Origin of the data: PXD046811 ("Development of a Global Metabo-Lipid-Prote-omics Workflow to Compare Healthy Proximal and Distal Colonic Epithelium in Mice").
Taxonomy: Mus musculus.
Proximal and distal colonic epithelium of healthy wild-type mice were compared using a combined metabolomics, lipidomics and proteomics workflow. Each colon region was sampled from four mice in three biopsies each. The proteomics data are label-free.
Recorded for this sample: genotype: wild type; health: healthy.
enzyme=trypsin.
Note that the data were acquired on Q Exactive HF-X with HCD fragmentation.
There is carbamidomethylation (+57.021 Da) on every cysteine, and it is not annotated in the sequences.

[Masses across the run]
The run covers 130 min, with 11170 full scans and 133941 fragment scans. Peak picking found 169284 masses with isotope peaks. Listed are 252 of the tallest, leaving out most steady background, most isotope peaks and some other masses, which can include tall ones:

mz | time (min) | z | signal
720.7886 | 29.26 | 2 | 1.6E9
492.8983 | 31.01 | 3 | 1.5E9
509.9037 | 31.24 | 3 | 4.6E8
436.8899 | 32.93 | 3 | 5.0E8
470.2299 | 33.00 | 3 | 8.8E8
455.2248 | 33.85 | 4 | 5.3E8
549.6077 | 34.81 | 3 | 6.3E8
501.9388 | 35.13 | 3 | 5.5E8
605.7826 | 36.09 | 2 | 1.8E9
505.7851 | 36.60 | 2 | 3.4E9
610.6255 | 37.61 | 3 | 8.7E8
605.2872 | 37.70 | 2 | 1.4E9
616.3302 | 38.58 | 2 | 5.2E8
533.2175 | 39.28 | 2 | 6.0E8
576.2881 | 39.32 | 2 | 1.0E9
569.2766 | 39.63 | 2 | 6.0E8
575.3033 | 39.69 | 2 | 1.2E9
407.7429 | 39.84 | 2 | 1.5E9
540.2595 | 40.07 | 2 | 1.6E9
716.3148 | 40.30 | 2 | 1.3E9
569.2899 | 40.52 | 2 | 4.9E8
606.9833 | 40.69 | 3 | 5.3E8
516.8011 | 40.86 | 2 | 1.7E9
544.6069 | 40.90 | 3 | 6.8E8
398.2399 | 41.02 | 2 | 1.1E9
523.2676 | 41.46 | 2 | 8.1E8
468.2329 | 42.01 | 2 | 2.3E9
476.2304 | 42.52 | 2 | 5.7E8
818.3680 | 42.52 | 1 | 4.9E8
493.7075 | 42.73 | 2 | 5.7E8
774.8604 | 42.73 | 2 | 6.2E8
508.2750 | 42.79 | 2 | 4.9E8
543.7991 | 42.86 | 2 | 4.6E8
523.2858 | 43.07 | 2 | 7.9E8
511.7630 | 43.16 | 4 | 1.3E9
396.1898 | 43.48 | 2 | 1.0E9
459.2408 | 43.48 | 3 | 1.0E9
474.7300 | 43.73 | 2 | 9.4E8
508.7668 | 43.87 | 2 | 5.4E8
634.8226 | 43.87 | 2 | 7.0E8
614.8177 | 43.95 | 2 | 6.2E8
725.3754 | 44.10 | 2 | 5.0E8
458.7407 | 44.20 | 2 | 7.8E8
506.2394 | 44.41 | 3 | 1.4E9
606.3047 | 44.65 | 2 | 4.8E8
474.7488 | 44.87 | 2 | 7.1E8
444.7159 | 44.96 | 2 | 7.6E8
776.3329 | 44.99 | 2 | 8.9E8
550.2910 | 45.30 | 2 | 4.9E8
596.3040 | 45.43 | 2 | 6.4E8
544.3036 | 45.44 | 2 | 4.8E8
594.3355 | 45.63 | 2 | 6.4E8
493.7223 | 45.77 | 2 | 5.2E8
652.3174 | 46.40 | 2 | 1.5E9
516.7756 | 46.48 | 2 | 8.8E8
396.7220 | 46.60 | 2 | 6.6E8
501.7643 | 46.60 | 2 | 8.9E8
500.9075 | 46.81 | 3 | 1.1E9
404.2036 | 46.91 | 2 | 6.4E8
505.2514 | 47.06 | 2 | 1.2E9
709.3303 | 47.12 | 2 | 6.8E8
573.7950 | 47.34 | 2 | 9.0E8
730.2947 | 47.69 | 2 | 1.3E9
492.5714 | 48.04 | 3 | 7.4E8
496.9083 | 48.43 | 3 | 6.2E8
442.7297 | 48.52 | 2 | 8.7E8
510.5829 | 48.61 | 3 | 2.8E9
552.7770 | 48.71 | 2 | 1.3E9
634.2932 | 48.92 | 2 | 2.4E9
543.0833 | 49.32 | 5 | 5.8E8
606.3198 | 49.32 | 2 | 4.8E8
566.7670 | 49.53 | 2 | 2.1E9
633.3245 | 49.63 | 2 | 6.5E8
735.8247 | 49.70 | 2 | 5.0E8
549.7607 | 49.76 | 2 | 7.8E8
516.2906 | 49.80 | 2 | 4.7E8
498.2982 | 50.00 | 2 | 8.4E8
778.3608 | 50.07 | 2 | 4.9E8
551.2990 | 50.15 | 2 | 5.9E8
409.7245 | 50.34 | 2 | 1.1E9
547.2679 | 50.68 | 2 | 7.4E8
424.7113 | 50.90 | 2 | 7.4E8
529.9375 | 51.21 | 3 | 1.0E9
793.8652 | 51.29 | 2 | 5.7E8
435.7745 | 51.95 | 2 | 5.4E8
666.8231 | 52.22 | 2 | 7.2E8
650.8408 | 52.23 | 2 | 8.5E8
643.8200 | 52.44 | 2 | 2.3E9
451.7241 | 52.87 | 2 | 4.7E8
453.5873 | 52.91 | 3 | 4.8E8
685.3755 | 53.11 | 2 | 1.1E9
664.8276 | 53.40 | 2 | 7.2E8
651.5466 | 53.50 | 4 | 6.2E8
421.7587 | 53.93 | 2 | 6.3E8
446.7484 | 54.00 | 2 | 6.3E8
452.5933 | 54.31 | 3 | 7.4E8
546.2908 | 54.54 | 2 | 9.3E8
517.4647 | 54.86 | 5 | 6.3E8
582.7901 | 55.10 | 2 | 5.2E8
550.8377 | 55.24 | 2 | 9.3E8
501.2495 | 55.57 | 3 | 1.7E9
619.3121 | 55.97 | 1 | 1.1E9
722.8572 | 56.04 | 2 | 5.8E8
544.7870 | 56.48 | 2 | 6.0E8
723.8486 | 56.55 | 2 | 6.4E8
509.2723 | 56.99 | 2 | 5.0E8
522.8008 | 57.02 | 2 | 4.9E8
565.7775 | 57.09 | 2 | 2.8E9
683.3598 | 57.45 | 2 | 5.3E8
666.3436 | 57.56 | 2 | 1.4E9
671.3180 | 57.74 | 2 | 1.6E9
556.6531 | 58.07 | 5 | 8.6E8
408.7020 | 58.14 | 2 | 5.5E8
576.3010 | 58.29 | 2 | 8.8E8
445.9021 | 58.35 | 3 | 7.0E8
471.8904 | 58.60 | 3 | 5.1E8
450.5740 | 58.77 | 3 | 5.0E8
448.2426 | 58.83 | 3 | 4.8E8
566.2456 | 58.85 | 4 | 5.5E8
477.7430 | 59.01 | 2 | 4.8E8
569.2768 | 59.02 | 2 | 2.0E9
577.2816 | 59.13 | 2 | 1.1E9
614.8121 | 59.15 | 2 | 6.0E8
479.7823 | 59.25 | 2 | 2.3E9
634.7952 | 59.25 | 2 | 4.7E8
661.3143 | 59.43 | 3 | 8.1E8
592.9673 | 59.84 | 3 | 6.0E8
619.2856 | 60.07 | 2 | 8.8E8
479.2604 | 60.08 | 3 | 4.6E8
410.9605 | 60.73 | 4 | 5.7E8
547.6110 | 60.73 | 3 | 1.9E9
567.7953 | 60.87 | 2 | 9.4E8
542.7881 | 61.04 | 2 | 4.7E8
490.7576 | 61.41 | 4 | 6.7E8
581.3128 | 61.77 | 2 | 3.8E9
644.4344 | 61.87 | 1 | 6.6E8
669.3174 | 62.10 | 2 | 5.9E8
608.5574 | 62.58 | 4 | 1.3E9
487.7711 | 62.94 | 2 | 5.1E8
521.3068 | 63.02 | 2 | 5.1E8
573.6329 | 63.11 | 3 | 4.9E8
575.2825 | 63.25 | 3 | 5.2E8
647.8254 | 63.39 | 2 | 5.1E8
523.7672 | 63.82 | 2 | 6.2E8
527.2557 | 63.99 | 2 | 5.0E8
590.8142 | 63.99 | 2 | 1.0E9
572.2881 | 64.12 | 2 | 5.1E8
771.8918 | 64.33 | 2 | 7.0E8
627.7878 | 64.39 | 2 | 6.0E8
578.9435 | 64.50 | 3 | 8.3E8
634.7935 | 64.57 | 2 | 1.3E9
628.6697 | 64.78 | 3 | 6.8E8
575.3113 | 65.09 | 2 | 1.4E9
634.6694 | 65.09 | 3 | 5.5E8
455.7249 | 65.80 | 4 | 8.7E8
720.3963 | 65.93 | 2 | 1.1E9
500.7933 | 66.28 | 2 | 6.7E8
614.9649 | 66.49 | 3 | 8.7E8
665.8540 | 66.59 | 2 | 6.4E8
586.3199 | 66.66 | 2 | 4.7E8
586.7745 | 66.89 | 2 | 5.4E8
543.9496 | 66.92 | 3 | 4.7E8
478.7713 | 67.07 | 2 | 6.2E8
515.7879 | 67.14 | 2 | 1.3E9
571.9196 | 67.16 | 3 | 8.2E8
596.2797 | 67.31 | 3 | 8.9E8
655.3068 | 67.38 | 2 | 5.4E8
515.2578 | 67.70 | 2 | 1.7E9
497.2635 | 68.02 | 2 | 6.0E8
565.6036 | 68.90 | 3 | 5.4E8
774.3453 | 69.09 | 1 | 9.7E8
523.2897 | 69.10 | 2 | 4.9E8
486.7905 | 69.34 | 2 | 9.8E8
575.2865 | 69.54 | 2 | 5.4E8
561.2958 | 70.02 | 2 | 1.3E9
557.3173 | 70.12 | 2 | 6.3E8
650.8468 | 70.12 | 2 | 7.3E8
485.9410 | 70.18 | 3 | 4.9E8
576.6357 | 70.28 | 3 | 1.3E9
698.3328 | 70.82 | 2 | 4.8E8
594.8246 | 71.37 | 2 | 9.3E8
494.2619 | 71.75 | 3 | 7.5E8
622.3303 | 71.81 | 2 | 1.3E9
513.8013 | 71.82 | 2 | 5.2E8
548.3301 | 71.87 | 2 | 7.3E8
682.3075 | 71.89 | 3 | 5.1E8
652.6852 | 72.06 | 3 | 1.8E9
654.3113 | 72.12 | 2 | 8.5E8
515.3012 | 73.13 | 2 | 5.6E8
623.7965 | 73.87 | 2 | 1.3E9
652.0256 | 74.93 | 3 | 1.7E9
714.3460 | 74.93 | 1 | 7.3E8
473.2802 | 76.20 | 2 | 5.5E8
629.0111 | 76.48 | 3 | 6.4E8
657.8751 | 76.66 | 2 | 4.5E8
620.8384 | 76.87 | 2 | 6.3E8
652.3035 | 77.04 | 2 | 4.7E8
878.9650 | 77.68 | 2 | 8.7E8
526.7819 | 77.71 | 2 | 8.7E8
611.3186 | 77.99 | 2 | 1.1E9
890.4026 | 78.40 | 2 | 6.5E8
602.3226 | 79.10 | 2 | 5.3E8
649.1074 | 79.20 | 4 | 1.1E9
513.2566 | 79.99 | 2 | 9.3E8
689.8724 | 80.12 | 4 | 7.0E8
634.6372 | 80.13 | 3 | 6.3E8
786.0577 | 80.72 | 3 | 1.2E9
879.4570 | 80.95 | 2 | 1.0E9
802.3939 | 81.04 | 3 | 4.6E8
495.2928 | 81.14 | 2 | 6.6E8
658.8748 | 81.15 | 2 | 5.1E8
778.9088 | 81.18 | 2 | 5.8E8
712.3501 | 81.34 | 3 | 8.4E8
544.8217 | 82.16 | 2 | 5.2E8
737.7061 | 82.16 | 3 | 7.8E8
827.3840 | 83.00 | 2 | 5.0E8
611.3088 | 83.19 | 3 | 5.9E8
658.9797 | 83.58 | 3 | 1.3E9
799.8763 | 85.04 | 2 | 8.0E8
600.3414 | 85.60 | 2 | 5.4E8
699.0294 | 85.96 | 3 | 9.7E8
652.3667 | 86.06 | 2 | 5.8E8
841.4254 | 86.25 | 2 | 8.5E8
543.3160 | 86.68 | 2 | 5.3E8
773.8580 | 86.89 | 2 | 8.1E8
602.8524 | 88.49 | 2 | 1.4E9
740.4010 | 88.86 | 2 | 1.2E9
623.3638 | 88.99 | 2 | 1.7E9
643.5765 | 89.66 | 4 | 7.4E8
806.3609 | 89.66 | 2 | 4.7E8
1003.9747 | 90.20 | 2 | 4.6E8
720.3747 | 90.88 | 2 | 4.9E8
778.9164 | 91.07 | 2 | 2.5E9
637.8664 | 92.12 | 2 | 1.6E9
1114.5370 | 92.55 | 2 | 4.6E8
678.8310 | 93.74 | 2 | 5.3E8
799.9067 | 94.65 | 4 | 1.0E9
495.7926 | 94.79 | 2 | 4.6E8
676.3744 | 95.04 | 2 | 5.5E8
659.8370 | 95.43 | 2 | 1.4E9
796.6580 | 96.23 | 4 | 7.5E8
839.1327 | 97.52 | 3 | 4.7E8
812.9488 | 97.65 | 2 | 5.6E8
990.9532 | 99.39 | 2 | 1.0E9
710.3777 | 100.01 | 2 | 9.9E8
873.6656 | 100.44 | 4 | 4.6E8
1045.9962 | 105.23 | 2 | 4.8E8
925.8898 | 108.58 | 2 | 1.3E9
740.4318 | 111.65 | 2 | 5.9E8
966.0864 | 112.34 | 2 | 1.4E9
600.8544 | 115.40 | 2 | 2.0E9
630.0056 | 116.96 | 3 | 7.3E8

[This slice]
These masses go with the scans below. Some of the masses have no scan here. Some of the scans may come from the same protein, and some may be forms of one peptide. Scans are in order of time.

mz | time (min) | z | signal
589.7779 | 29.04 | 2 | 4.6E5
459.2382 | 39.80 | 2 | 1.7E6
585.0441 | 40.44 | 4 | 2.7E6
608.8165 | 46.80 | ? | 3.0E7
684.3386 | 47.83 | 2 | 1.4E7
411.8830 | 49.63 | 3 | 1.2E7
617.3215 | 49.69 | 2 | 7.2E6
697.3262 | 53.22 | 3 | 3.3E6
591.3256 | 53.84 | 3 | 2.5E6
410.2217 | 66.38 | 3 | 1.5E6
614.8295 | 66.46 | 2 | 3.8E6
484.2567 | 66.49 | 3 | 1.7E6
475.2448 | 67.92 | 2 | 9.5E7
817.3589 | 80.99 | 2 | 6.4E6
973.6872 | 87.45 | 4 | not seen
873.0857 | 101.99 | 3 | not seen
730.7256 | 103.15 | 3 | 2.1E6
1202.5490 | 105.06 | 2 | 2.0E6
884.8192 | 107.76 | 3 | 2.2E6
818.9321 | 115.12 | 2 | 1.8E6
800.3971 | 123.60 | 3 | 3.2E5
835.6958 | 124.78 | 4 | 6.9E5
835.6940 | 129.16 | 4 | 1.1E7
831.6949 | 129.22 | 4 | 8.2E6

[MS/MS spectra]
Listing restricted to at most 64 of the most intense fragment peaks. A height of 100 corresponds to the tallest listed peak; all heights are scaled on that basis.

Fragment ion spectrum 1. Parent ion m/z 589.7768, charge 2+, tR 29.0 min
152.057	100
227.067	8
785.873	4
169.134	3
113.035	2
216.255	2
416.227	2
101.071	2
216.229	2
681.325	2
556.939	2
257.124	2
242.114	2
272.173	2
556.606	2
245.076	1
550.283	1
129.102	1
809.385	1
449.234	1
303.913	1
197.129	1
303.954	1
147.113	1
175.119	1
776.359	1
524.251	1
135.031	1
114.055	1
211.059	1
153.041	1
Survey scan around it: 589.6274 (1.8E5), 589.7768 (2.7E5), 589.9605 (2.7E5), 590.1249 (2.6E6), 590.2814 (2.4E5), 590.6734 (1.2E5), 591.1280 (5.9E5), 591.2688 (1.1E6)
Fragment annotation: 147.113 (y1+); 449.234 (y4+); 550.283 (y5+); 681.325 (y6+); 809.385 (y7+); 114.055 (b1+); 242.114 (b2+); 129.102 (y1-H2O+); 524.251 (y9-H2O++); 101.071 (Q immonium)
ID: [+42.0106]-AQQQMTSSQK
Conf.: fairly confident, 90%
Not ruled out: none
From: Ubiquitin-conjugating enzyme E2 R2 (Ube2r2, Q6ZWZ2)

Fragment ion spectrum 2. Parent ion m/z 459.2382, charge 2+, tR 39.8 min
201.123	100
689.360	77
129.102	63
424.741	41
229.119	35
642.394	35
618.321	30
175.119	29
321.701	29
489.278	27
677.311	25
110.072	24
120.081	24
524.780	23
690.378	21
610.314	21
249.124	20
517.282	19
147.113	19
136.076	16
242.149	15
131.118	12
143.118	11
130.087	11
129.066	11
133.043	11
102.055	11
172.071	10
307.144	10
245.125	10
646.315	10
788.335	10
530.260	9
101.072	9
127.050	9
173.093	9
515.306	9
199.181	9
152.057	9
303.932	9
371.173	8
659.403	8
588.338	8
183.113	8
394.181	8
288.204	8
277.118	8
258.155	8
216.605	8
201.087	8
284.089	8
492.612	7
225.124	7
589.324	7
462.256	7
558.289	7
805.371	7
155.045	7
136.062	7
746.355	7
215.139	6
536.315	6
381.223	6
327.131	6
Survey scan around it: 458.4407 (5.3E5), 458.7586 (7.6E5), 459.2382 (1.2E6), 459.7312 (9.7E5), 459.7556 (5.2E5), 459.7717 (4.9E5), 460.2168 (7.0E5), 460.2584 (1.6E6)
Fragment annotation: 175.119 (y1+); 489.278 (y4+); 618.321 (y5+); 689.360 (y6+); 229.119 (b2+); 201.123 (a2+); 101.072 (Q immonium); 102.055 (E immonium)
ID: DLAESVQR
Conf.: confident, 99%
Not ruled out: none
From: Threonine--tRNA ligase, mitochondrial (Tars2, Q3UQ84)

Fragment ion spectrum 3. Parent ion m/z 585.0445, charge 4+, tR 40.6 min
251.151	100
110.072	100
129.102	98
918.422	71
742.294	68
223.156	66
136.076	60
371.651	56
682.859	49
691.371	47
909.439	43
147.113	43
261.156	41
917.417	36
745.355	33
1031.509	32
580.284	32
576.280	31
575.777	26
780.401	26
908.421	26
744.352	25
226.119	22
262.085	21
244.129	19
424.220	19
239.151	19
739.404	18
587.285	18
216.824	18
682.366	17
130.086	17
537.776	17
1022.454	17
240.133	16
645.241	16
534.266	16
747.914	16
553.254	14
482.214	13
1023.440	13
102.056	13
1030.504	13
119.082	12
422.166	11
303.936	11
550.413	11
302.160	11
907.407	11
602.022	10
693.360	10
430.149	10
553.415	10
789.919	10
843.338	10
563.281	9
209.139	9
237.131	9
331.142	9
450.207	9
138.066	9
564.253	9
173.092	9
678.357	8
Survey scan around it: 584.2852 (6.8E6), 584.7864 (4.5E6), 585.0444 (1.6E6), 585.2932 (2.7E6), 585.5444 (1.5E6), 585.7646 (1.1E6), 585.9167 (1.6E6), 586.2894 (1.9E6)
Fragment annotation: 430.149 (y3+); 645.241 (y6+); 742.294 (y7+); 371.651 (y7++); 843.338 (y8+); 587.285 (y17+++); 537.776 (b10++); 691.371 (b13++); 747.914 (b14++); 682.366 (b20+++); 239.151 (b2-H2O+); 240.133 (b2-NH3+); 424.220 (b4-NH3+); 682.859 (b13-NH3++); 739.404 (b14-NH3++); 789.919 (b15-NH3++); 450.207 (internal PGSAH); 564.253 (internal PGSAHN); 102.056 (E immonium); 110.072 (H immonium)
ID: QKPSHRPGEGPPLITPGSAHNC
Conf.: fairly confident, 90%
Not ruled out: none
From: FXYD domain-containing ion transport regulator 3 (Fxyd3, Q61835)
Probably co-isolated: HLCAVYYNK, charge 2, m/z 584.29; its peaks: 147.113 (y1+); 251.151 (b2+); 261.156 (y2+); 482.214 (b4+); 744.352 (b6+); 907.407 (b7+); 917.417 (y7+); 1030.504 (y8+)

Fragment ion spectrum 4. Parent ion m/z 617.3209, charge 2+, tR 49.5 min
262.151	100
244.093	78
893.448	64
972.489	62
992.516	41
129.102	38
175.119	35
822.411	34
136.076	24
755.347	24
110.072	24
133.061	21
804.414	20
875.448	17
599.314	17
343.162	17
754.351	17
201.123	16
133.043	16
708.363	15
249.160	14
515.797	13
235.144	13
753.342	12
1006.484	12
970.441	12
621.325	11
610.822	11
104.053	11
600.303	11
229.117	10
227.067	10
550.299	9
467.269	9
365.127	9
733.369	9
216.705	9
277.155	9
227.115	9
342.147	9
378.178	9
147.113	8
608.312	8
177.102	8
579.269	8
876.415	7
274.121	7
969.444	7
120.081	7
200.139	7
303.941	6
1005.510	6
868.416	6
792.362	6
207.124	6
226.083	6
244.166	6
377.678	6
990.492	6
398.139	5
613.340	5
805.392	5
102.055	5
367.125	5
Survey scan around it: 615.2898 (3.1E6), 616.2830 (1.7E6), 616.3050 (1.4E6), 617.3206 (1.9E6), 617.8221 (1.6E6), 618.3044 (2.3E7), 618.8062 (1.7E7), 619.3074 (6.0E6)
Fragment annotation: 175.119 (y1+); 262.151 (y2+); 792.362 (y7+); 990.492 (y9+); 613.340 (b6+); 972.489 (b9+); 227.115 (b2-NH3+); 608.312 (precursor-H2O++); 120.081 (F immonium)
ID: SRVVGNPFDSR
Conf.: confident, 99%
Not ruled out: none
From: Aldehyde dehydrogenase, mitochondrial (Aldh2, P47738)
Probably co-isolated: DQVANSAFVER, charge 2, m/z 618.30; its peaks: 244.093 (b2+); 343.162 (b3+); 550.299 (y4+); 708.363 (y6+); 822.411 (y7+); 893.448 (y8+); 992.516 (y9+)

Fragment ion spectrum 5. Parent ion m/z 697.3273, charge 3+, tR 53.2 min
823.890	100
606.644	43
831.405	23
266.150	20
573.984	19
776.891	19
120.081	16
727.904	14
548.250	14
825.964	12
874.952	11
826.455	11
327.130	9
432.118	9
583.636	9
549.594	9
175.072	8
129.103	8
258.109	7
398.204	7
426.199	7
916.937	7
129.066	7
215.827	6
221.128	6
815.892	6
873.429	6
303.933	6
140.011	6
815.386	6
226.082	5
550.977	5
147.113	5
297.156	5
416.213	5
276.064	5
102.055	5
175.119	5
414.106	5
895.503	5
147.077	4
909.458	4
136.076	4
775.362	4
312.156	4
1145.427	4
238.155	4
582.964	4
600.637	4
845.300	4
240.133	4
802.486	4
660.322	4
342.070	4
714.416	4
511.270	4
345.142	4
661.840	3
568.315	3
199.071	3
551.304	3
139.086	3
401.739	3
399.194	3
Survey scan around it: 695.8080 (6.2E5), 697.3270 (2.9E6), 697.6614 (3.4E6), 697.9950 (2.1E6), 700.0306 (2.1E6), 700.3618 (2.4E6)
Fragment annotation: 175.119 (y1+); 401.739 (y6++); 660.322 (y10++); 775.362 (y12++); 823.890 (y13++); 873.429 (y14++); 916.937 (y15++); 129.066 (b2+); 258.109 (b3+); 345.142 (b4+); 327.130 (b4-H2O+); 426.199 (b5-H2O+); 102.055 (E immonium); 120.081 (F immonium)
ID: AGESVPTENQCDFRPQVR
Conf.: fairly confident, 90%
Not ruled out: none
From: Rab11 family-interacting protein 1 (Rab11fip1, E9Q8L9)

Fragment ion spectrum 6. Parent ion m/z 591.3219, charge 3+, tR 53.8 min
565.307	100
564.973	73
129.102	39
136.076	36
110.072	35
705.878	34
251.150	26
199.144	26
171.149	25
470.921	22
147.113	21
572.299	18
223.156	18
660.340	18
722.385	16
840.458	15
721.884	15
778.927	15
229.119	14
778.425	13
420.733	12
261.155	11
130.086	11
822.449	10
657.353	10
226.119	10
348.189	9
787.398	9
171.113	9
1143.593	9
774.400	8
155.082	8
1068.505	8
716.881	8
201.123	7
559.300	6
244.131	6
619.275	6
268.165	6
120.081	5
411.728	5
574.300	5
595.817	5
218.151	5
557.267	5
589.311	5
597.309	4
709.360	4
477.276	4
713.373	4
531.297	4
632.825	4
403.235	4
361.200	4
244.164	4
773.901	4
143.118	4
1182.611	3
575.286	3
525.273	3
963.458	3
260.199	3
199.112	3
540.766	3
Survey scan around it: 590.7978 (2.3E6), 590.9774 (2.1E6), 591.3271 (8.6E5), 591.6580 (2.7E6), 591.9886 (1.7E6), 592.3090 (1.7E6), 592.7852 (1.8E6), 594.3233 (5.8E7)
Fragment annotation: 147.113 (y1+); 218.151 (y2+); 822.449 (y7+); 411.728 (y7++); 1143.593 (y10+); 572.299 (y10++); 657.353 (y12++); 705.878 (y13++); 470.921 (y13+++); 525.273 (y14+++); 199.144 (b2+); 129.102 (y1-H2O+); 130.086 (y1-NH3+); 201.123 (y2-NH3+); 171.149 (a2+); 268.165 (internal PGL); 589.311 (internal PGLPSH); 110.072 (H immonium); 136.076 (Y immonium)
ID: VVYPGLPSHPQHELAK
Conf.: fairly confident, 90%
Not ruled out: none
From: Cystathionine gamma-lyase (Cth, Q8VCN5)

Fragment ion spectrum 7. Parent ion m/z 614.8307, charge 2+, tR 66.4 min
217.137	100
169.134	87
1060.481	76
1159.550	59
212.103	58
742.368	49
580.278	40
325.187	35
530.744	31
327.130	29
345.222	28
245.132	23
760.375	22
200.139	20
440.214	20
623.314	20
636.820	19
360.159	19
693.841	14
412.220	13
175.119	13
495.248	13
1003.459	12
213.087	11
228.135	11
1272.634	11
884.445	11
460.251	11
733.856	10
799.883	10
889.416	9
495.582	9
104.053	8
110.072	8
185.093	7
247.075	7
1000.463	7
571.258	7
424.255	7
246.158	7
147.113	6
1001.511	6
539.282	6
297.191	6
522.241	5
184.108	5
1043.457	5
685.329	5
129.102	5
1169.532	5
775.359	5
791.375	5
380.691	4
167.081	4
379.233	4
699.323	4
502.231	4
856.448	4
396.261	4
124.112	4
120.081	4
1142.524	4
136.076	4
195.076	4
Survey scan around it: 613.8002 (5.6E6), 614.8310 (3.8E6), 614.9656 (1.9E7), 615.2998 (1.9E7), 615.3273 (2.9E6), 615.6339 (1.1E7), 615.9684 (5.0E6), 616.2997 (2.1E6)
Fragment annotation: 147.113 (y1+); 1001.511 (y8+); 884.445 (b7+); 129.102 (y1-H2O+); 856.448 (a7+); 104.053 (M immonium)
ID: ARPWEMLPTK
Conf.: fairly confident, 90%
Not ruled out: none
From: Filamin-binding LIM protein 1 (Fblim1, Q71FD7)
Probably co-isolated: IMDPNIVGNEHYDVAR, charge 3, m/z 614.97; its peaks: 175.119 (y1+); 245.132 (b2+); 246.158 (y2+); 345.222 (y3+); 360.159 (b3+); 460.251 (y4+); 571.258 (b5+); 623.314 (y5+); 760.375 (y6+); 889.416 (y7+); 1003.459 (y8+); 1060.481 (y9+); 1159.550 (y10+); 1272.634 (y11+)

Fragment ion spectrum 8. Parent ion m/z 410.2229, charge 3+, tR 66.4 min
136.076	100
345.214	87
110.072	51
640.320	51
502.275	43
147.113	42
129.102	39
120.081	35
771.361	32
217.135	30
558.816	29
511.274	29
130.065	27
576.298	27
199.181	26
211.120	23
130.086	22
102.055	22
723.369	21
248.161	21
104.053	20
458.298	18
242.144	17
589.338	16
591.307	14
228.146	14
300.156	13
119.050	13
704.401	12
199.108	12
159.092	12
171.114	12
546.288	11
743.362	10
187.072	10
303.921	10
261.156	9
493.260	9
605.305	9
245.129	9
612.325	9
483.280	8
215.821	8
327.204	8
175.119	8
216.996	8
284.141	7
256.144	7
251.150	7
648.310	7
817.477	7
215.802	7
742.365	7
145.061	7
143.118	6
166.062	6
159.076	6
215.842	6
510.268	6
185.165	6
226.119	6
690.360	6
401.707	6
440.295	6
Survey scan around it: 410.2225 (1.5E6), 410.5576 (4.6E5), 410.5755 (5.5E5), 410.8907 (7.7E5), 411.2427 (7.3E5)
Fragment annotation: 147.113 (y1+); 248.161 (y2+); 345.214 (y3+); 458.298 (y4+); 589.338 (y5+); 228.146 (b2+); 511.274 (b4+); 256.144 (b4++); 640.320 (b5+); 771.361 (b6+); 129.102 (y1-H2O+); 130.086 (y1-NH3+); 327.204 (y3-H2O+); 211.120 (b2-NH3+); 483.280 (a4+); 612.325 (a5+); 743.362 (a6+); 102.055 (E immonium); 104.053 (M immonium); 159.092 (W immonium)
ID: ARPWEMLPTK
Conf.: confident, 99%
Not ruled out: none
From: Filamin-binding LIM protein 1 (Fblim1, Q71FD7)

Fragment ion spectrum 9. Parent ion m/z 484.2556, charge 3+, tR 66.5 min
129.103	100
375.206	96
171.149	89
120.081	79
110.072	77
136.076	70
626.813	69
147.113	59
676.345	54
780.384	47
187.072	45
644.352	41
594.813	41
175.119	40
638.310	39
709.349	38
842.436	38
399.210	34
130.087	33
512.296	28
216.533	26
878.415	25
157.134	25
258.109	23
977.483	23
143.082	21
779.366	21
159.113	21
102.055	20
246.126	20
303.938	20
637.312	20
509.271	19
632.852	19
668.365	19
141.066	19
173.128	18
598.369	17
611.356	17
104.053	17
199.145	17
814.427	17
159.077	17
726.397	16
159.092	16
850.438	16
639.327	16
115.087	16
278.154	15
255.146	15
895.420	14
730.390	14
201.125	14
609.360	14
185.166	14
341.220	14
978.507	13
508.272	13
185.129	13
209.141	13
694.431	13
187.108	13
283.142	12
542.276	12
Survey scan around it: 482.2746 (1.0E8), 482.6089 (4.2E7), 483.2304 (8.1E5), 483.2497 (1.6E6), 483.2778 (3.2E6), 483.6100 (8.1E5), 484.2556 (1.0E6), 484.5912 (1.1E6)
Fragment annotation: 147.113 (y1+); 278.154 (y2+); 375.206 (y3+); 626.813 (y10++); 676.345 (y11++); 199.145 (b2+); 977.483 (b8+); 129.103 (y1-H2O+); 130.087 (y1-NH3+); 594.813 (y10-CH4SO++); 644.352 (y11-CH4SO++); 171.149 (a2+); 104.053 (M immonium); 120.081 (F immonium)
ID: VVM[+15.9949]RVDFNVPMK
Conf.: confident, 99%
Not ruled out: none
From: Phosphoglycerate kinase 1 (Pgk1, P09411)

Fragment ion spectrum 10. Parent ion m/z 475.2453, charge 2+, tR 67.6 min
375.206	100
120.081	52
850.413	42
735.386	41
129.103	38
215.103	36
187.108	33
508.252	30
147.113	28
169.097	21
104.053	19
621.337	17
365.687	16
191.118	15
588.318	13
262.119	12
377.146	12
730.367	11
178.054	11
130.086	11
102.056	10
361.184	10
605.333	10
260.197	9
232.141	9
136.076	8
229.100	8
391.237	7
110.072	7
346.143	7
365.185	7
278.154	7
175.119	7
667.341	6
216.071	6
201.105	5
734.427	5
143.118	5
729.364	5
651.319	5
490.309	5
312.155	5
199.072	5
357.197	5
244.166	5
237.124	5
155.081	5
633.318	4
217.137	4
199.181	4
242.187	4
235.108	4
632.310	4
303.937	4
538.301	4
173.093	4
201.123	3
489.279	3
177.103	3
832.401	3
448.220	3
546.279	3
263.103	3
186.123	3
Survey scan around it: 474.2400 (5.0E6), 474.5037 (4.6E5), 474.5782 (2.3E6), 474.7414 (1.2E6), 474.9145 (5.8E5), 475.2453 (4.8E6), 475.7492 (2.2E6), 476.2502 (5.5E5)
Against scan 9, the neutral mass is about 501.27 Da lighter. Shared peaks include that scan's y1+, y2+ and y3+.
Fragment annotation: 147.113 (y1+); 278.154 (y2+); 375.206 (y3+); 588.318 (y5+); 735.386 (y6+); 850.413 (y7+); 215.103 (b2+); 129.103 (y1-H2O+); 130.086 (y1-NH3+); 357.197 (y3-H2O+); 832.401 (y7-H2O+); 187.108 (a2+); 201.105 (internal PM-CO); 229.100 (internal PM); 235.108 (internal DF-CO); 262.119 (internal FN); 263.103 (internal DF); 361.184 (internal FNV); 377.146 (internal DFN); 104.053 (M immonium); 120.081 (F immonium)
ID: VDFNVPMK
Conf.: confident, 99%
Not ruled out: none
From: Phosphoglycerate kinase 1 (Pgk1, P09411) (or a close relative)

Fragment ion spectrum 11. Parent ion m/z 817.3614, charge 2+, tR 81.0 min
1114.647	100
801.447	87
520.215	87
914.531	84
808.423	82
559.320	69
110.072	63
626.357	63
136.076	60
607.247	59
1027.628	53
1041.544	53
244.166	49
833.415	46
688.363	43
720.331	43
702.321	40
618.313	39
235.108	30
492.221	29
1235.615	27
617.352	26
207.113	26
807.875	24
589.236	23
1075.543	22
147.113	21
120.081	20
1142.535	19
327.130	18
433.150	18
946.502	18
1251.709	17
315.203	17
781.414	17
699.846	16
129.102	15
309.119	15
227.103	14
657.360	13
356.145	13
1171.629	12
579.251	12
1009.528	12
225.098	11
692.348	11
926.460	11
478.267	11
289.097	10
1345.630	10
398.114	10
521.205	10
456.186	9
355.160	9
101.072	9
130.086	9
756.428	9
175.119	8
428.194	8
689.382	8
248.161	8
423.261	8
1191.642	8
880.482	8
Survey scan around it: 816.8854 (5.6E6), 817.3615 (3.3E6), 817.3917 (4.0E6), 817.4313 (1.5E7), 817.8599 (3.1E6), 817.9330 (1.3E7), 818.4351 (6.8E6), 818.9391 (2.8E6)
Fragment annotation: 147.113 (y1+); 423.261 (y3+); 657.360 (y5+); 756.428 (y6+); 1041.544 (y9+); 1345.630 (y12+); 289.097 (b2+); 433.150 (b4+); 129.102 (y1-H2O+); 130.086 (y1-NH3+); 101.072 (a1+); 120.081 (F immonium); 136.076 (Y immonium)
ID: QCSGCPGMVSFYIK
Conf.: fairly confident, 90%
Not ruled out: none
From: Cystathionine gamma-lyase (Cth, Q8VCN5)
Probably co-isolated: SFYPEEVSSM[+15.9949]VLTK, charge 2, m/z 816.89; its peaks: 235.108 (b2+); 248.161 (y2+); 781.414 (y7+); 880.482 (y8+); 1009.528 (y9+); 1235.615 (y11+)

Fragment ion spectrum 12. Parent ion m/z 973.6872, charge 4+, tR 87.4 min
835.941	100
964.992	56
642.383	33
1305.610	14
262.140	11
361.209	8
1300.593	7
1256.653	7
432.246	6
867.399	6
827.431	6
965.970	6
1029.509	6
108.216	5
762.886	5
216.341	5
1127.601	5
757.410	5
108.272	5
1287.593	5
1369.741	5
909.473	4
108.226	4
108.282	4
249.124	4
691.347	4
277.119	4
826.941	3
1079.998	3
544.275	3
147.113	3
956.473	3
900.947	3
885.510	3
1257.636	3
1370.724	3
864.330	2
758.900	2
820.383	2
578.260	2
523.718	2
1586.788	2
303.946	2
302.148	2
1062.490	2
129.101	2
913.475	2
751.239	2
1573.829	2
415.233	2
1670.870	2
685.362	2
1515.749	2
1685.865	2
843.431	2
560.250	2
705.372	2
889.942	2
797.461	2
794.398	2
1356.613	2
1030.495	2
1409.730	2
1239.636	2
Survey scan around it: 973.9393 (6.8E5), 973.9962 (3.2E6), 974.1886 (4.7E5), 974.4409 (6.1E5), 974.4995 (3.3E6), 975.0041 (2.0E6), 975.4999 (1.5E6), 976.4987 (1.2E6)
Fragment annotation: 147.113 (y1+); 889.942 (y14++); 1079.998 (y17++); 1300.593 (y21++); 867.399 (y21+++); 751.239 (b6+); 864.330 (b7+); 129.101 (y1-H2O+); 1356.613 (y22-NH3++)
ID: CEDCSVLLSVEPTDQGCYPLNDHLFCKPCHLK
Conf.: tentative, 60%
Not ruled out: none
From: Filamin-binding LIM protein 1 (Fblim1, Q71FD7), if the peptide is right
Probably co-isolated: EFPGFLENQKDPLAVDK, charge 2, m/z 974.00; its peaks: 262.140 (y2+); 277.119 (b2+); 361.209 (y3+); 432.246 (y4+); 578.260 (b5+); 642.383 (y6+); 691.347 (b6+); 757.410 (y7+); 820.383 (b7+); 1062.490 (b9+); 1127.601 (y10+); 1256.653 (y11+); 1305.610 (b11+); 1515.749 (b13+); 1573.829 (y14+); 1586.788 (b14+); 1670.870 (y15+)

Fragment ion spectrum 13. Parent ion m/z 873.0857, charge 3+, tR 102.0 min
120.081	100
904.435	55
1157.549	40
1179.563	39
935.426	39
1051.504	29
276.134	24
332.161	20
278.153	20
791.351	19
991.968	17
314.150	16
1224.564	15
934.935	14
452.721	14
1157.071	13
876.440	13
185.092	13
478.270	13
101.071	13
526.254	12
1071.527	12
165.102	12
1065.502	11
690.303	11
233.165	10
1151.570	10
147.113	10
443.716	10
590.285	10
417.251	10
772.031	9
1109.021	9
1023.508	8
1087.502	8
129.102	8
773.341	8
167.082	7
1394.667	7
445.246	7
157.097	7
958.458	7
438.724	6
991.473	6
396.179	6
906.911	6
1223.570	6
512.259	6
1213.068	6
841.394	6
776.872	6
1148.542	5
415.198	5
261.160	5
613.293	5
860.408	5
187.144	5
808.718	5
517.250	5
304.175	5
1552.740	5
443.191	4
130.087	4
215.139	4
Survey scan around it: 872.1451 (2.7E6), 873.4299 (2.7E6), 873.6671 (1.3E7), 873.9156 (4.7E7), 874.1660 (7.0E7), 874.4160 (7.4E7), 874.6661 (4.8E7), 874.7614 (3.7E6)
Fragment annotation: 1179.563 (y9+); 590.285 (y9++); 443.716 (b7++); 1023.508 (b8+); 512.259 (b8++); 1151.570 (b10+); 1213.068 (b20-H2O++); 101.071 (Q immonium)
ID: TWEEARLHGAWTRHEDPQQNR
Conf.: tentative, 60%
Not ruled out: none
From: Calpain-5 (Capn5, O08688), if the peptide is right
Probably co-isolated: FRCPETLFQPSFIGMESAGIHETTYNSIMK, charge 4, m/z 873.67; its peaks: 147.113 (y1+); 278.153 (y2+); 478.270 (y4+); 690.303 (b5+); 791.351 (b6+); 904.435 (b7+); 1051.504 (b8+)

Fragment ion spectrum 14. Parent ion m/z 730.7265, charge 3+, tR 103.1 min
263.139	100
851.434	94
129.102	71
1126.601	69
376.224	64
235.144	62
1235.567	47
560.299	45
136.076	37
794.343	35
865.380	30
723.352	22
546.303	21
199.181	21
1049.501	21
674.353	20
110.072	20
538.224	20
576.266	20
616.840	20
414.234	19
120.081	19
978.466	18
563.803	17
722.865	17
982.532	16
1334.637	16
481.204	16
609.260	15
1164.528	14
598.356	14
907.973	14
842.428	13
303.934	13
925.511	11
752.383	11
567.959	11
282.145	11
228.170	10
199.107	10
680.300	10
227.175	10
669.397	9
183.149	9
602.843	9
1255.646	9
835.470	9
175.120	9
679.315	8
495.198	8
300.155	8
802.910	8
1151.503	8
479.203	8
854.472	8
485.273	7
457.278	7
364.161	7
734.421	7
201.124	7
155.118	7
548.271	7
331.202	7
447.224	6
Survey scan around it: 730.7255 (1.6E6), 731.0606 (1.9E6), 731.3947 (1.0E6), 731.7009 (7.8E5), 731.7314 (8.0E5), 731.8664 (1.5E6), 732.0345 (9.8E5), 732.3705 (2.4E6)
Fragment annotation: 175.120 (y1+); 734.421 (y6+); 835.470 (y7+); 1126.601 (y10+); 563.803 (y10++); 1255.646 (y11+); 752.383 (y13++); 802.910 (y14++); 851.434 (y15++); 907.973 (y16++); 263.139 (b2+); 376.224 (b3+); 842.428 (y15-H2O++); 669.397 (b6-H2O+); 235.144 (a2+); 199.107 (internal PT); 199.181 (internal II-CO); 227.175 (internal II); 282.145 (internal PTT-H2O); 300.155 (internal PTT); 447.224 (internal PTTF); 576.266 (internal PTTFE); 110.072 (H immonium); 120.081 (F immonium); 136.076 (Y immonium)
ID: YVIIPTTFEPGHTGEFLLR
Conf.: confident, 99%
Not ruled out: none
From: Calpain-5 (Capn5, O08688)

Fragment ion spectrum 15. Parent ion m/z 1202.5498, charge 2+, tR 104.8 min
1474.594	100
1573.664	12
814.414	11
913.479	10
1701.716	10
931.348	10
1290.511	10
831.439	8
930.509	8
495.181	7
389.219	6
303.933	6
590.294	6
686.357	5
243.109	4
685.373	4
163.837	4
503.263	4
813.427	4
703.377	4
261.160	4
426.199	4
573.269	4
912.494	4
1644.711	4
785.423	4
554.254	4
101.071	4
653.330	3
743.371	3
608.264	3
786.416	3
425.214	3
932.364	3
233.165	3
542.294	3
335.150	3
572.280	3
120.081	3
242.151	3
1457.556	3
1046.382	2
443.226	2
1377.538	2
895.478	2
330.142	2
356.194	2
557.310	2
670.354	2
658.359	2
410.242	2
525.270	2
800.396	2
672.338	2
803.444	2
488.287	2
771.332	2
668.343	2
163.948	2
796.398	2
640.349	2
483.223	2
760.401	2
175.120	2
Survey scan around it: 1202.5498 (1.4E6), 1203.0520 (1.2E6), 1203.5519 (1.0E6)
Fragment annotation: 175.120 (y1+); 335.150 (y2+); 495.181 (y3+); 608.264 (y4+); 771.332 (y5+); 1046.382 (y7+); 1290.511 (y9+); 1377.538 (y10+); 1474.594 (y11+); 1573.664 (y12+); 1644.711 (y13+); 1701.716 (y14+); 261.160 (b2+); 389.219 (b3+); 503.263 (b4+); 590.294 (b5+); 703.377 (b6+); 760.401 (b7+); 831.439 (b8+); 930.509 (b9+); 1457.556 (y11-NH3+); 572.280 (b5-H2O+); 573.269 (b5-NH3+); 685.373 (b6-H2O+); 686.357 (b6-NH3+); 743.371 (b7-NH3+); 813.427 (b8-H2O+); 814.414 (b8-NH3+); 912.494 (b9-H2O+); 913.479 (b9-NH3+); 233.165 (a2+); 803.444 (a8+); 242.151 (internal LQ); 243.109 (internal QN); 330.142 (internal QNS); 356.194 (internal LQN); 443.226 (internal LQNS); 101.071 (Q immonium); 120.081 (F immonium)
ID: FLQNSLGAVPSPFDCYLCCR
Conf.: confident, 99%
Not ruled out: none
From: Cystathionine gamma-lyase (Cth, Q8VCN5)

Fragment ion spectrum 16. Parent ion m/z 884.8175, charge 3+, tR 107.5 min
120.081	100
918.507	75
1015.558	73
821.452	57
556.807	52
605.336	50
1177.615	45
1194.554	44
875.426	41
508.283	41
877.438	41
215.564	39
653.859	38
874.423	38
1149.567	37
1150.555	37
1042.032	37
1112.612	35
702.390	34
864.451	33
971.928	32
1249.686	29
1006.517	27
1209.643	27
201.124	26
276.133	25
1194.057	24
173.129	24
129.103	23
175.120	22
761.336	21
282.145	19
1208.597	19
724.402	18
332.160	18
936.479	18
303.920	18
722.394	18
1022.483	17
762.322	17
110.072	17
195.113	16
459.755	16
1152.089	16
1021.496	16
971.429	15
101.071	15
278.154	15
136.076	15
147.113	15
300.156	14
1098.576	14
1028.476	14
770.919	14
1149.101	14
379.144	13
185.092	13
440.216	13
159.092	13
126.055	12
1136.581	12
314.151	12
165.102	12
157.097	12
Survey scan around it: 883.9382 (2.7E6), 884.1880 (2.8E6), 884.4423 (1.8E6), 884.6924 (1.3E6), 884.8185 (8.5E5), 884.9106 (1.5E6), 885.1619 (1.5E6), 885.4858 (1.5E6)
Fragment annotation: 147.113 (y1+); 724.402 (y7+); 821.452 (y8+); 918.507 (y9+); 459.755 (y9++); 1015.558 (y10+); 508.283 (y10++); 1112.612 (y11+); 556.807 (y11++); 605.336 (y12++); 653.859 (y13++); 702.390 (y14++); 201.124 (b2+); 1136.581 (b10+); 1249.686 (b11+); 722.394 (b13++); 770.919 (b14++); 129.103 (y1-H2O+); 157.097 (y3-H2O++); 173.129 (a2+); 101.071 (Q immonium); 110.072 (H immonium)
ID: SLISDLEQLHLPPPPPPPPPQAPSK
Conf.: fairly confident, 90%
Not ruled out: none
From: Filamin-binding LIM protein 1 (Fblim1, Q71FD7)

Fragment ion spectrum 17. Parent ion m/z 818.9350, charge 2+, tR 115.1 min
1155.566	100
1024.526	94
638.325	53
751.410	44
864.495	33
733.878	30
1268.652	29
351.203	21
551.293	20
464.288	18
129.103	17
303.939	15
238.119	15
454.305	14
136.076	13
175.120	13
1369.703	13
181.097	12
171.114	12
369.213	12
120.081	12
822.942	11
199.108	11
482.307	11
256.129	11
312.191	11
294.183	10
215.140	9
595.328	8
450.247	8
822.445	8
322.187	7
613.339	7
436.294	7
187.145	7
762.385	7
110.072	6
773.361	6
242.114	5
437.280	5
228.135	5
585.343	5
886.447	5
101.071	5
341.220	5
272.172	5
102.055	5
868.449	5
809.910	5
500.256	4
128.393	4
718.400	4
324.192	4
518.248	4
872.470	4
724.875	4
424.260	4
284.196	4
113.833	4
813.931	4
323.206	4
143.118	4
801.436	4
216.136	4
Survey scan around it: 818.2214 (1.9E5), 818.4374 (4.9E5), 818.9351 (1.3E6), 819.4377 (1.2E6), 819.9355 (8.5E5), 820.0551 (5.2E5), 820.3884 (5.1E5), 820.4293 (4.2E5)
Fragment annotation: 175.120 (y1+); 322.187 (y2+); 450.247 (y3+); 551.293 (y4+); 638.325 (y5+); 751.410 (y6+); 864.495 (y7+); 1024.526 (y8+); 1155.566 (y9+); 1268.652 (y10+); 1369.703 (y11+); 733.878 (y12++); 762.385 (y13++); 171.114 (b2+); 369.213 (b4+); 613.339 (b6+); 773.361 (b7+); 886.447 (b8+); 724.875 (y12-H2O++); 351.203 (b4-H2O+); 464.288 (b5-H2O+); 595.328 (b6-H2O+); 868.449 (b8-H2O+); 143.118 (a2+); 341.220 (a4+); 585.343 (a6+); 181.097 (internal PT-H2O); 187.145 (internal TL-CO); 199.108 (internal PT); 215.140 (internal TL); 238.119 (internal GPT-H2O); 256.129 (internal GPT); 294.183 (internal PTL-H2O); 312.191 (internal PTL); 518.248 (internal LMCL); 101.071 (Q immonium); 120.081 (F immonium)
ID: LGPTLMCLLSTQFR
Conf.: confident, 99%
Not ruled out: none
From: Peroxidasin homolog (Pxdn, Q3UQ28)

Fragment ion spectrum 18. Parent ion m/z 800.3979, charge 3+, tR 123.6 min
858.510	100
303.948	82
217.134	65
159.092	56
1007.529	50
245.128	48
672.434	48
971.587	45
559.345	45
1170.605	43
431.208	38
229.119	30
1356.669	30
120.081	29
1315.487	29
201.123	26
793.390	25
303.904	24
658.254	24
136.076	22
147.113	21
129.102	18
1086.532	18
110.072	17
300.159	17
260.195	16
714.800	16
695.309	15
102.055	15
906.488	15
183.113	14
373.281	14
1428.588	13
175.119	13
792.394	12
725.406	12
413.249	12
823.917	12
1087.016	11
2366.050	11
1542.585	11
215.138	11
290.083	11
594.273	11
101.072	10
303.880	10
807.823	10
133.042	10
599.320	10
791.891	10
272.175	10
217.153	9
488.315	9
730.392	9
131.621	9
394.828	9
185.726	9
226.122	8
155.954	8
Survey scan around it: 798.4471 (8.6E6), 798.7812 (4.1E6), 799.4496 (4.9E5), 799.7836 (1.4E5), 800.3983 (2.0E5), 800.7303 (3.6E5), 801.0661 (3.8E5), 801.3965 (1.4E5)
Fragment annotation: 147.113 (y1+); 260.195 (y2+); 373.281 (y3+); 488.315 (y4+); 559.345 (y5+); 672.434 (y6+); 858.510 (y7+); 971.587 (y8+); 229.119 (b2+); 1315.487 (b11+); 658.254 (b11++); 1428.588 (b12+); 714.800 (b12++); 129.102 (y1-H2O+); 201.123 (a2+); 102.055 (E immonium); 110.072 (H immonium); 133.042 (C(cam) immonium); 159.092 (W immonium)
ID: LDSNALHCDCEILWLADLLK
Conf.: confident, 99%
Not ruled out: none
From: Peroxidasin homolog (Pxdn, Q3UQ28)

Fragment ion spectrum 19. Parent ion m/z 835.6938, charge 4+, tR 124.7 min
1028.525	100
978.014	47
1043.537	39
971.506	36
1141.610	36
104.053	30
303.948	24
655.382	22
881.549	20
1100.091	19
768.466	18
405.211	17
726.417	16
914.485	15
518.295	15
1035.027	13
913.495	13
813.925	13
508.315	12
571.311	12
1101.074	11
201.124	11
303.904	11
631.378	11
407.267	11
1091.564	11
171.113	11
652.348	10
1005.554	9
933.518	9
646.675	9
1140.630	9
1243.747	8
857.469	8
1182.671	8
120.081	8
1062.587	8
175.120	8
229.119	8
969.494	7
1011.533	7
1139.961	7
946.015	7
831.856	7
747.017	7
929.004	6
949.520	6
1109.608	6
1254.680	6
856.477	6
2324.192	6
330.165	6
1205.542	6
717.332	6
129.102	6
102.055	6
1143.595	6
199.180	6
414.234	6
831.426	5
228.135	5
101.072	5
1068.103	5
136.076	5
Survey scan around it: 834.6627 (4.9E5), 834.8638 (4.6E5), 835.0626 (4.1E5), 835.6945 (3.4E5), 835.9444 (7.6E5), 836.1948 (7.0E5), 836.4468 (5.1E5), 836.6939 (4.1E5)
Fragment annotation: 407.267 (y3+); 508.315 (y4+); 726.417 (y6+); 857.469 (y7+); 914.485 (y8+); 971.506 (y9+); 1028.525 (y10+); 1141.610 (y11+); 571.311 (y11++); 1254.680 (y12+); 171.113 (b2+); 414.234 (b4+); 655.382 (b6+); 768.466 (b7+); 881.549 (b8+); 856.477 (b15++); 913.495 (b16++); 978.014 (b17++); 652.348 (b17+++); 1043.537 (b18++); 1100.091 (b19++); 129.102 (y1-H2O+); 969.494 (b17-NH3++); 1035.027 (b18-NH3++); 1091.564 (b19-NH3++); 831.426 (precursor-NH3++++); 201.124 (internal LD-CO); 228.135 (internal IN); 229.119 (internal LD); 101.072 (Q immonium); 102.055 (E immonium); 104.053 (M immonium); 120.081 (F immonium)
ID: VADKIQLINNM[+15.9949]LDKVNEMIIGGGMAFTFLK
Conf.: confident, 99%
Not ruled out: none
From: Phosphoglycerate kinase 1 (Pgk1, P09411)

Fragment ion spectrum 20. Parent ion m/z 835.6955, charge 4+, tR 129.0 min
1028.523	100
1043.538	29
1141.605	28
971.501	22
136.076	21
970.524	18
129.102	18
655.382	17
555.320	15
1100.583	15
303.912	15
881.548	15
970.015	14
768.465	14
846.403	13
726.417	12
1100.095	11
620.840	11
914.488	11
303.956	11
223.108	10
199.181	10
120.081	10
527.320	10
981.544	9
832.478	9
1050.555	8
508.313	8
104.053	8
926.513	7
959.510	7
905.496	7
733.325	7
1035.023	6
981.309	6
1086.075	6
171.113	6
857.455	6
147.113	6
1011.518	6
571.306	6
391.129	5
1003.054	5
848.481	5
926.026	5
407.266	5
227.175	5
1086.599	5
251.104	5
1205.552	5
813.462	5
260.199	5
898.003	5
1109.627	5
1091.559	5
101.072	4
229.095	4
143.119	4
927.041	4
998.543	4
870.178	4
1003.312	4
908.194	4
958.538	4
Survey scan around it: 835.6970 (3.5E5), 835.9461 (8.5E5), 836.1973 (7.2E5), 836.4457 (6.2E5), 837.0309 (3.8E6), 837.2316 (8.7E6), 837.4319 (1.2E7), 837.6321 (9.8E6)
Same precursor as scan 19, but 4 min later. A modification may sit on another residue here, which would move the fragments between the two sites. Shared peaks include scan 19's y4+, y6+, y7+, y8+, y9+, y10+, y11+ and y11++.
Fragment annotation: 147.113 (y1+); 260.199 (y2+); 407.266 (y3+); 508.313 (y4+); 726.417 (y6+); 857.455 (y7+); 914.488 (y8+); 971.501 (y9+); 1028.523 (y10+); 1141.605 (y11+); 571.306 (y11++); 1050.555 (y19++); 171.113 (b2+); 527.320 (b5+); 655.382 (b6+); 768.465 (b7+); 881.548 (b8+); 1109.627 (b10+); 555.320 (b10++); 620.840 (b11++); 848.481 (b15++); 905.496 (b16++); 970.015 (b17++); 1043.538 (b18++); 1100.095 (b19++); 129.102 (y1-H2O+); 1035.023 (b18-NH3++); 1091.559 (b19-NH3++); 143.119 (a2+); 199.181 (internal LI-CO); 227.175 (internal LI); 229.095 (internal NN); 391.129 (internal NEM[+15.9949]); 101.072 (Q immonium); 104.053 (M immonium); 120.081 (F immonium); 970.524 (b17++ iso1)
ID: VADKIQLINNMLDKVNEM[+15.9949]IIGGGMAFTFLK
Conf.: confident, 99%
Not ruled out: none
From: Phosphoglycerate kinase 1 (Pgk1, P09411)

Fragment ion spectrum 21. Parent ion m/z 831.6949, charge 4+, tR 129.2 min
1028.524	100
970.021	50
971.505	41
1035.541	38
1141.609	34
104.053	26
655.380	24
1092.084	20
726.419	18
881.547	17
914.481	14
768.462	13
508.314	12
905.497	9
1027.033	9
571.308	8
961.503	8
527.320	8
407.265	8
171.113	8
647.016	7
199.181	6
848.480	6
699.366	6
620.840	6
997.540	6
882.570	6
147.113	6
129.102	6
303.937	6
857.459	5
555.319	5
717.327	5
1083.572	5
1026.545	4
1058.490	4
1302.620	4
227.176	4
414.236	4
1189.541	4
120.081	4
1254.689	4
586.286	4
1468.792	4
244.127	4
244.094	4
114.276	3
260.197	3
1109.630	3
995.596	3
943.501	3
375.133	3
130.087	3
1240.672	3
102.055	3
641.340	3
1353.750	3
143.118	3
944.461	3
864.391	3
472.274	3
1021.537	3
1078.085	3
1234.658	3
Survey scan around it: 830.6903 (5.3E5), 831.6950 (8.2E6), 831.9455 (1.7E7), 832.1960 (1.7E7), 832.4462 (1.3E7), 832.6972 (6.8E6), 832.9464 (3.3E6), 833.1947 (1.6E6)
Relative to scan 19, this peptide measures about 16.00 Da lighter. Shared peaks include scan 19's y6+, y7+, y8+, y9+, y10+, y11+, y11++ and y12+. Shifted by that mass, divided by the ion's charge: scan 19's b15++ to 848.480, b16++ to 905.497, b17++ to 970.021, b17+++ to 647.016, b18++ to 1035.541.
Fragment annotation: 147.113 (y1+); 260.197 (y2+); 407.265 (y3+); 508.314 (y4+); 726.419 (y6+); 857.459 (y7+); 914.481 (y8+); 971.505 (y9+); 1028.524 (y10+); 1141.609 (y11+); 571.308 (y11++); 1254.689 (y12+); 171.113 (b2+); 414.236 (b4+); 527.320 (b5+); 655.380 (b6+); 768.462 (b7+); 881.547 (b8+); 995.596 (b9+); 1109.630 (b10+); 555.319 (b10++); 1240.672 (b11+); 620.840 (b11++); 1353.750 (b12+); 1468.792 (b13+); 848.480 (b15++); 905.497 (b16++); 970.021 (b17++); 647.016 (b17+++); 1035.541 (b18++); 1092.084 (b19++); 129.102 (y1-H2O+); 130.087 (y1-NH3+); 961.503 (b17-NH3++); 1026.545 (b18-H2O++); 1027.033 (b18-NH3++); 1083.572 (b19-NH3++); 143.118 (a2+); 199.181 (internal LI-CO); 227.176 (internal LI); 244.094 (internal NE); 244.127 (internal DK); 375.133 (internal NEM); 102.055 (E immonium); 104.053 (M immonium); 120.081 (F immonium)
ID: VADKIQLINNMLDKVNEMIIGGGMAFTFLK
Conf.: confident, 99%
Not ruled out: none
From: Phosphoglycerate kinase 1 (Pgk1, P09411)

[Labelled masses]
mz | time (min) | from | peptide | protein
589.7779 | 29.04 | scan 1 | [+42.0106]-AQQQMTSSQK | Ube2r2
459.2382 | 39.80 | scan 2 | DLAESVQR | Tars2
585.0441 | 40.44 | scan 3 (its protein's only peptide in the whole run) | QKPSHRPGEGPPLITPGSAHNC | Fxyd3 (rests on one peptide)
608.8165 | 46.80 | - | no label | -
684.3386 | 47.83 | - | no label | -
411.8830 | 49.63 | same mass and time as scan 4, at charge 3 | SRVVGNPFDSR | Aldh2
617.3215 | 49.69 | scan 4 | SRVVGNPFDSR | Aldh2
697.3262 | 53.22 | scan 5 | AGESVPTENQCDFRPQVR | Rab11fip1
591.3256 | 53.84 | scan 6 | VVYPGLPSHPQHELAK | Cth
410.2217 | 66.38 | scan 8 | ARPWEMLPTK | Fblim1
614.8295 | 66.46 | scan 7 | ARPWEMLPTK | Fblim1
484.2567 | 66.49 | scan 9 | VVM[+15.9949]RVDFNVPMK | Pgk1
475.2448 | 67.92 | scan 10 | VDFNVPMK | Pgk1 (or a close relative)
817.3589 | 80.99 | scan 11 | QCSGCPGMVSFYIK | Cth
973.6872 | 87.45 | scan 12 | CEDCSVLLSVEPTDQGCYPLNDHLFCKPCHLK (uncertain) | Fblim1, if the peptide is right
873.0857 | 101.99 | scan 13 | TWEEARLHGAWTRHEDPQQNR (uncertain) | Capn5, if the peptide is right
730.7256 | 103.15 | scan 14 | YVIIPTTFEPGHTGEFLLR | Capn5
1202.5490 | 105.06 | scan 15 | FLQNSLGAVPSPFDCYLCCR | Cth
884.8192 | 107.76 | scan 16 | SLISDLEQLHLPPPPPPPPPQAPSK | Fblim1
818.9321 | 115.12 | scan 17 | LGPTLMCLLSTQFR | Pxdn
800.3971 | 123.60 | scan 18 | LDSNALHCDCEILWLADLLK | Pxdn
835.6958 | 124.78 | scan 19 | VADKIQLINNM[+15.9949]LDKVNEMIIGGGMAFTFLK | Pgk1
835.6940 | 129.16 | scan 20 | VADKIQLINNMLDKVNEM[+15.9949]IIGGGMAFTFLK | Pgk1
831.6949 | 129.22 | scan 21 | VADKIQLINNMLDKVNEMIIGGGMAFTFLK | Pgk1

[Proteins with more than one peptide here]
- Scans 6, 11 and 15: 3 peptides of Cystathionine gamma-lyase (Cth, Q8VCN5). These scans cover residues 237-256, 288-303 and 305-318 of its 398 residues.
- Scans 7, 8 and 16: 2 peptides of Filamin-binding LIM protein 1 (Fblim1, Q71FD7). These scans cover residues 40-49 and 123-147 of its 375 residues. Scan 12 may belong here too.
- Scans 9, 10, 19, 20 and 21: 3 peptides of Phosphoglycerate kinase 1 (Pgk1, P09411). These scans cover residues 19-30 and 217-246 of its 417 residues. 1 of the peptides could also come from a close relative.
- Scans 17 and 18: 2 peptides of Peroxidasin homolog (Pxdn, Q3UQ28). These scans cover residues 186-205 and 1225-1238 of its 1475 residues.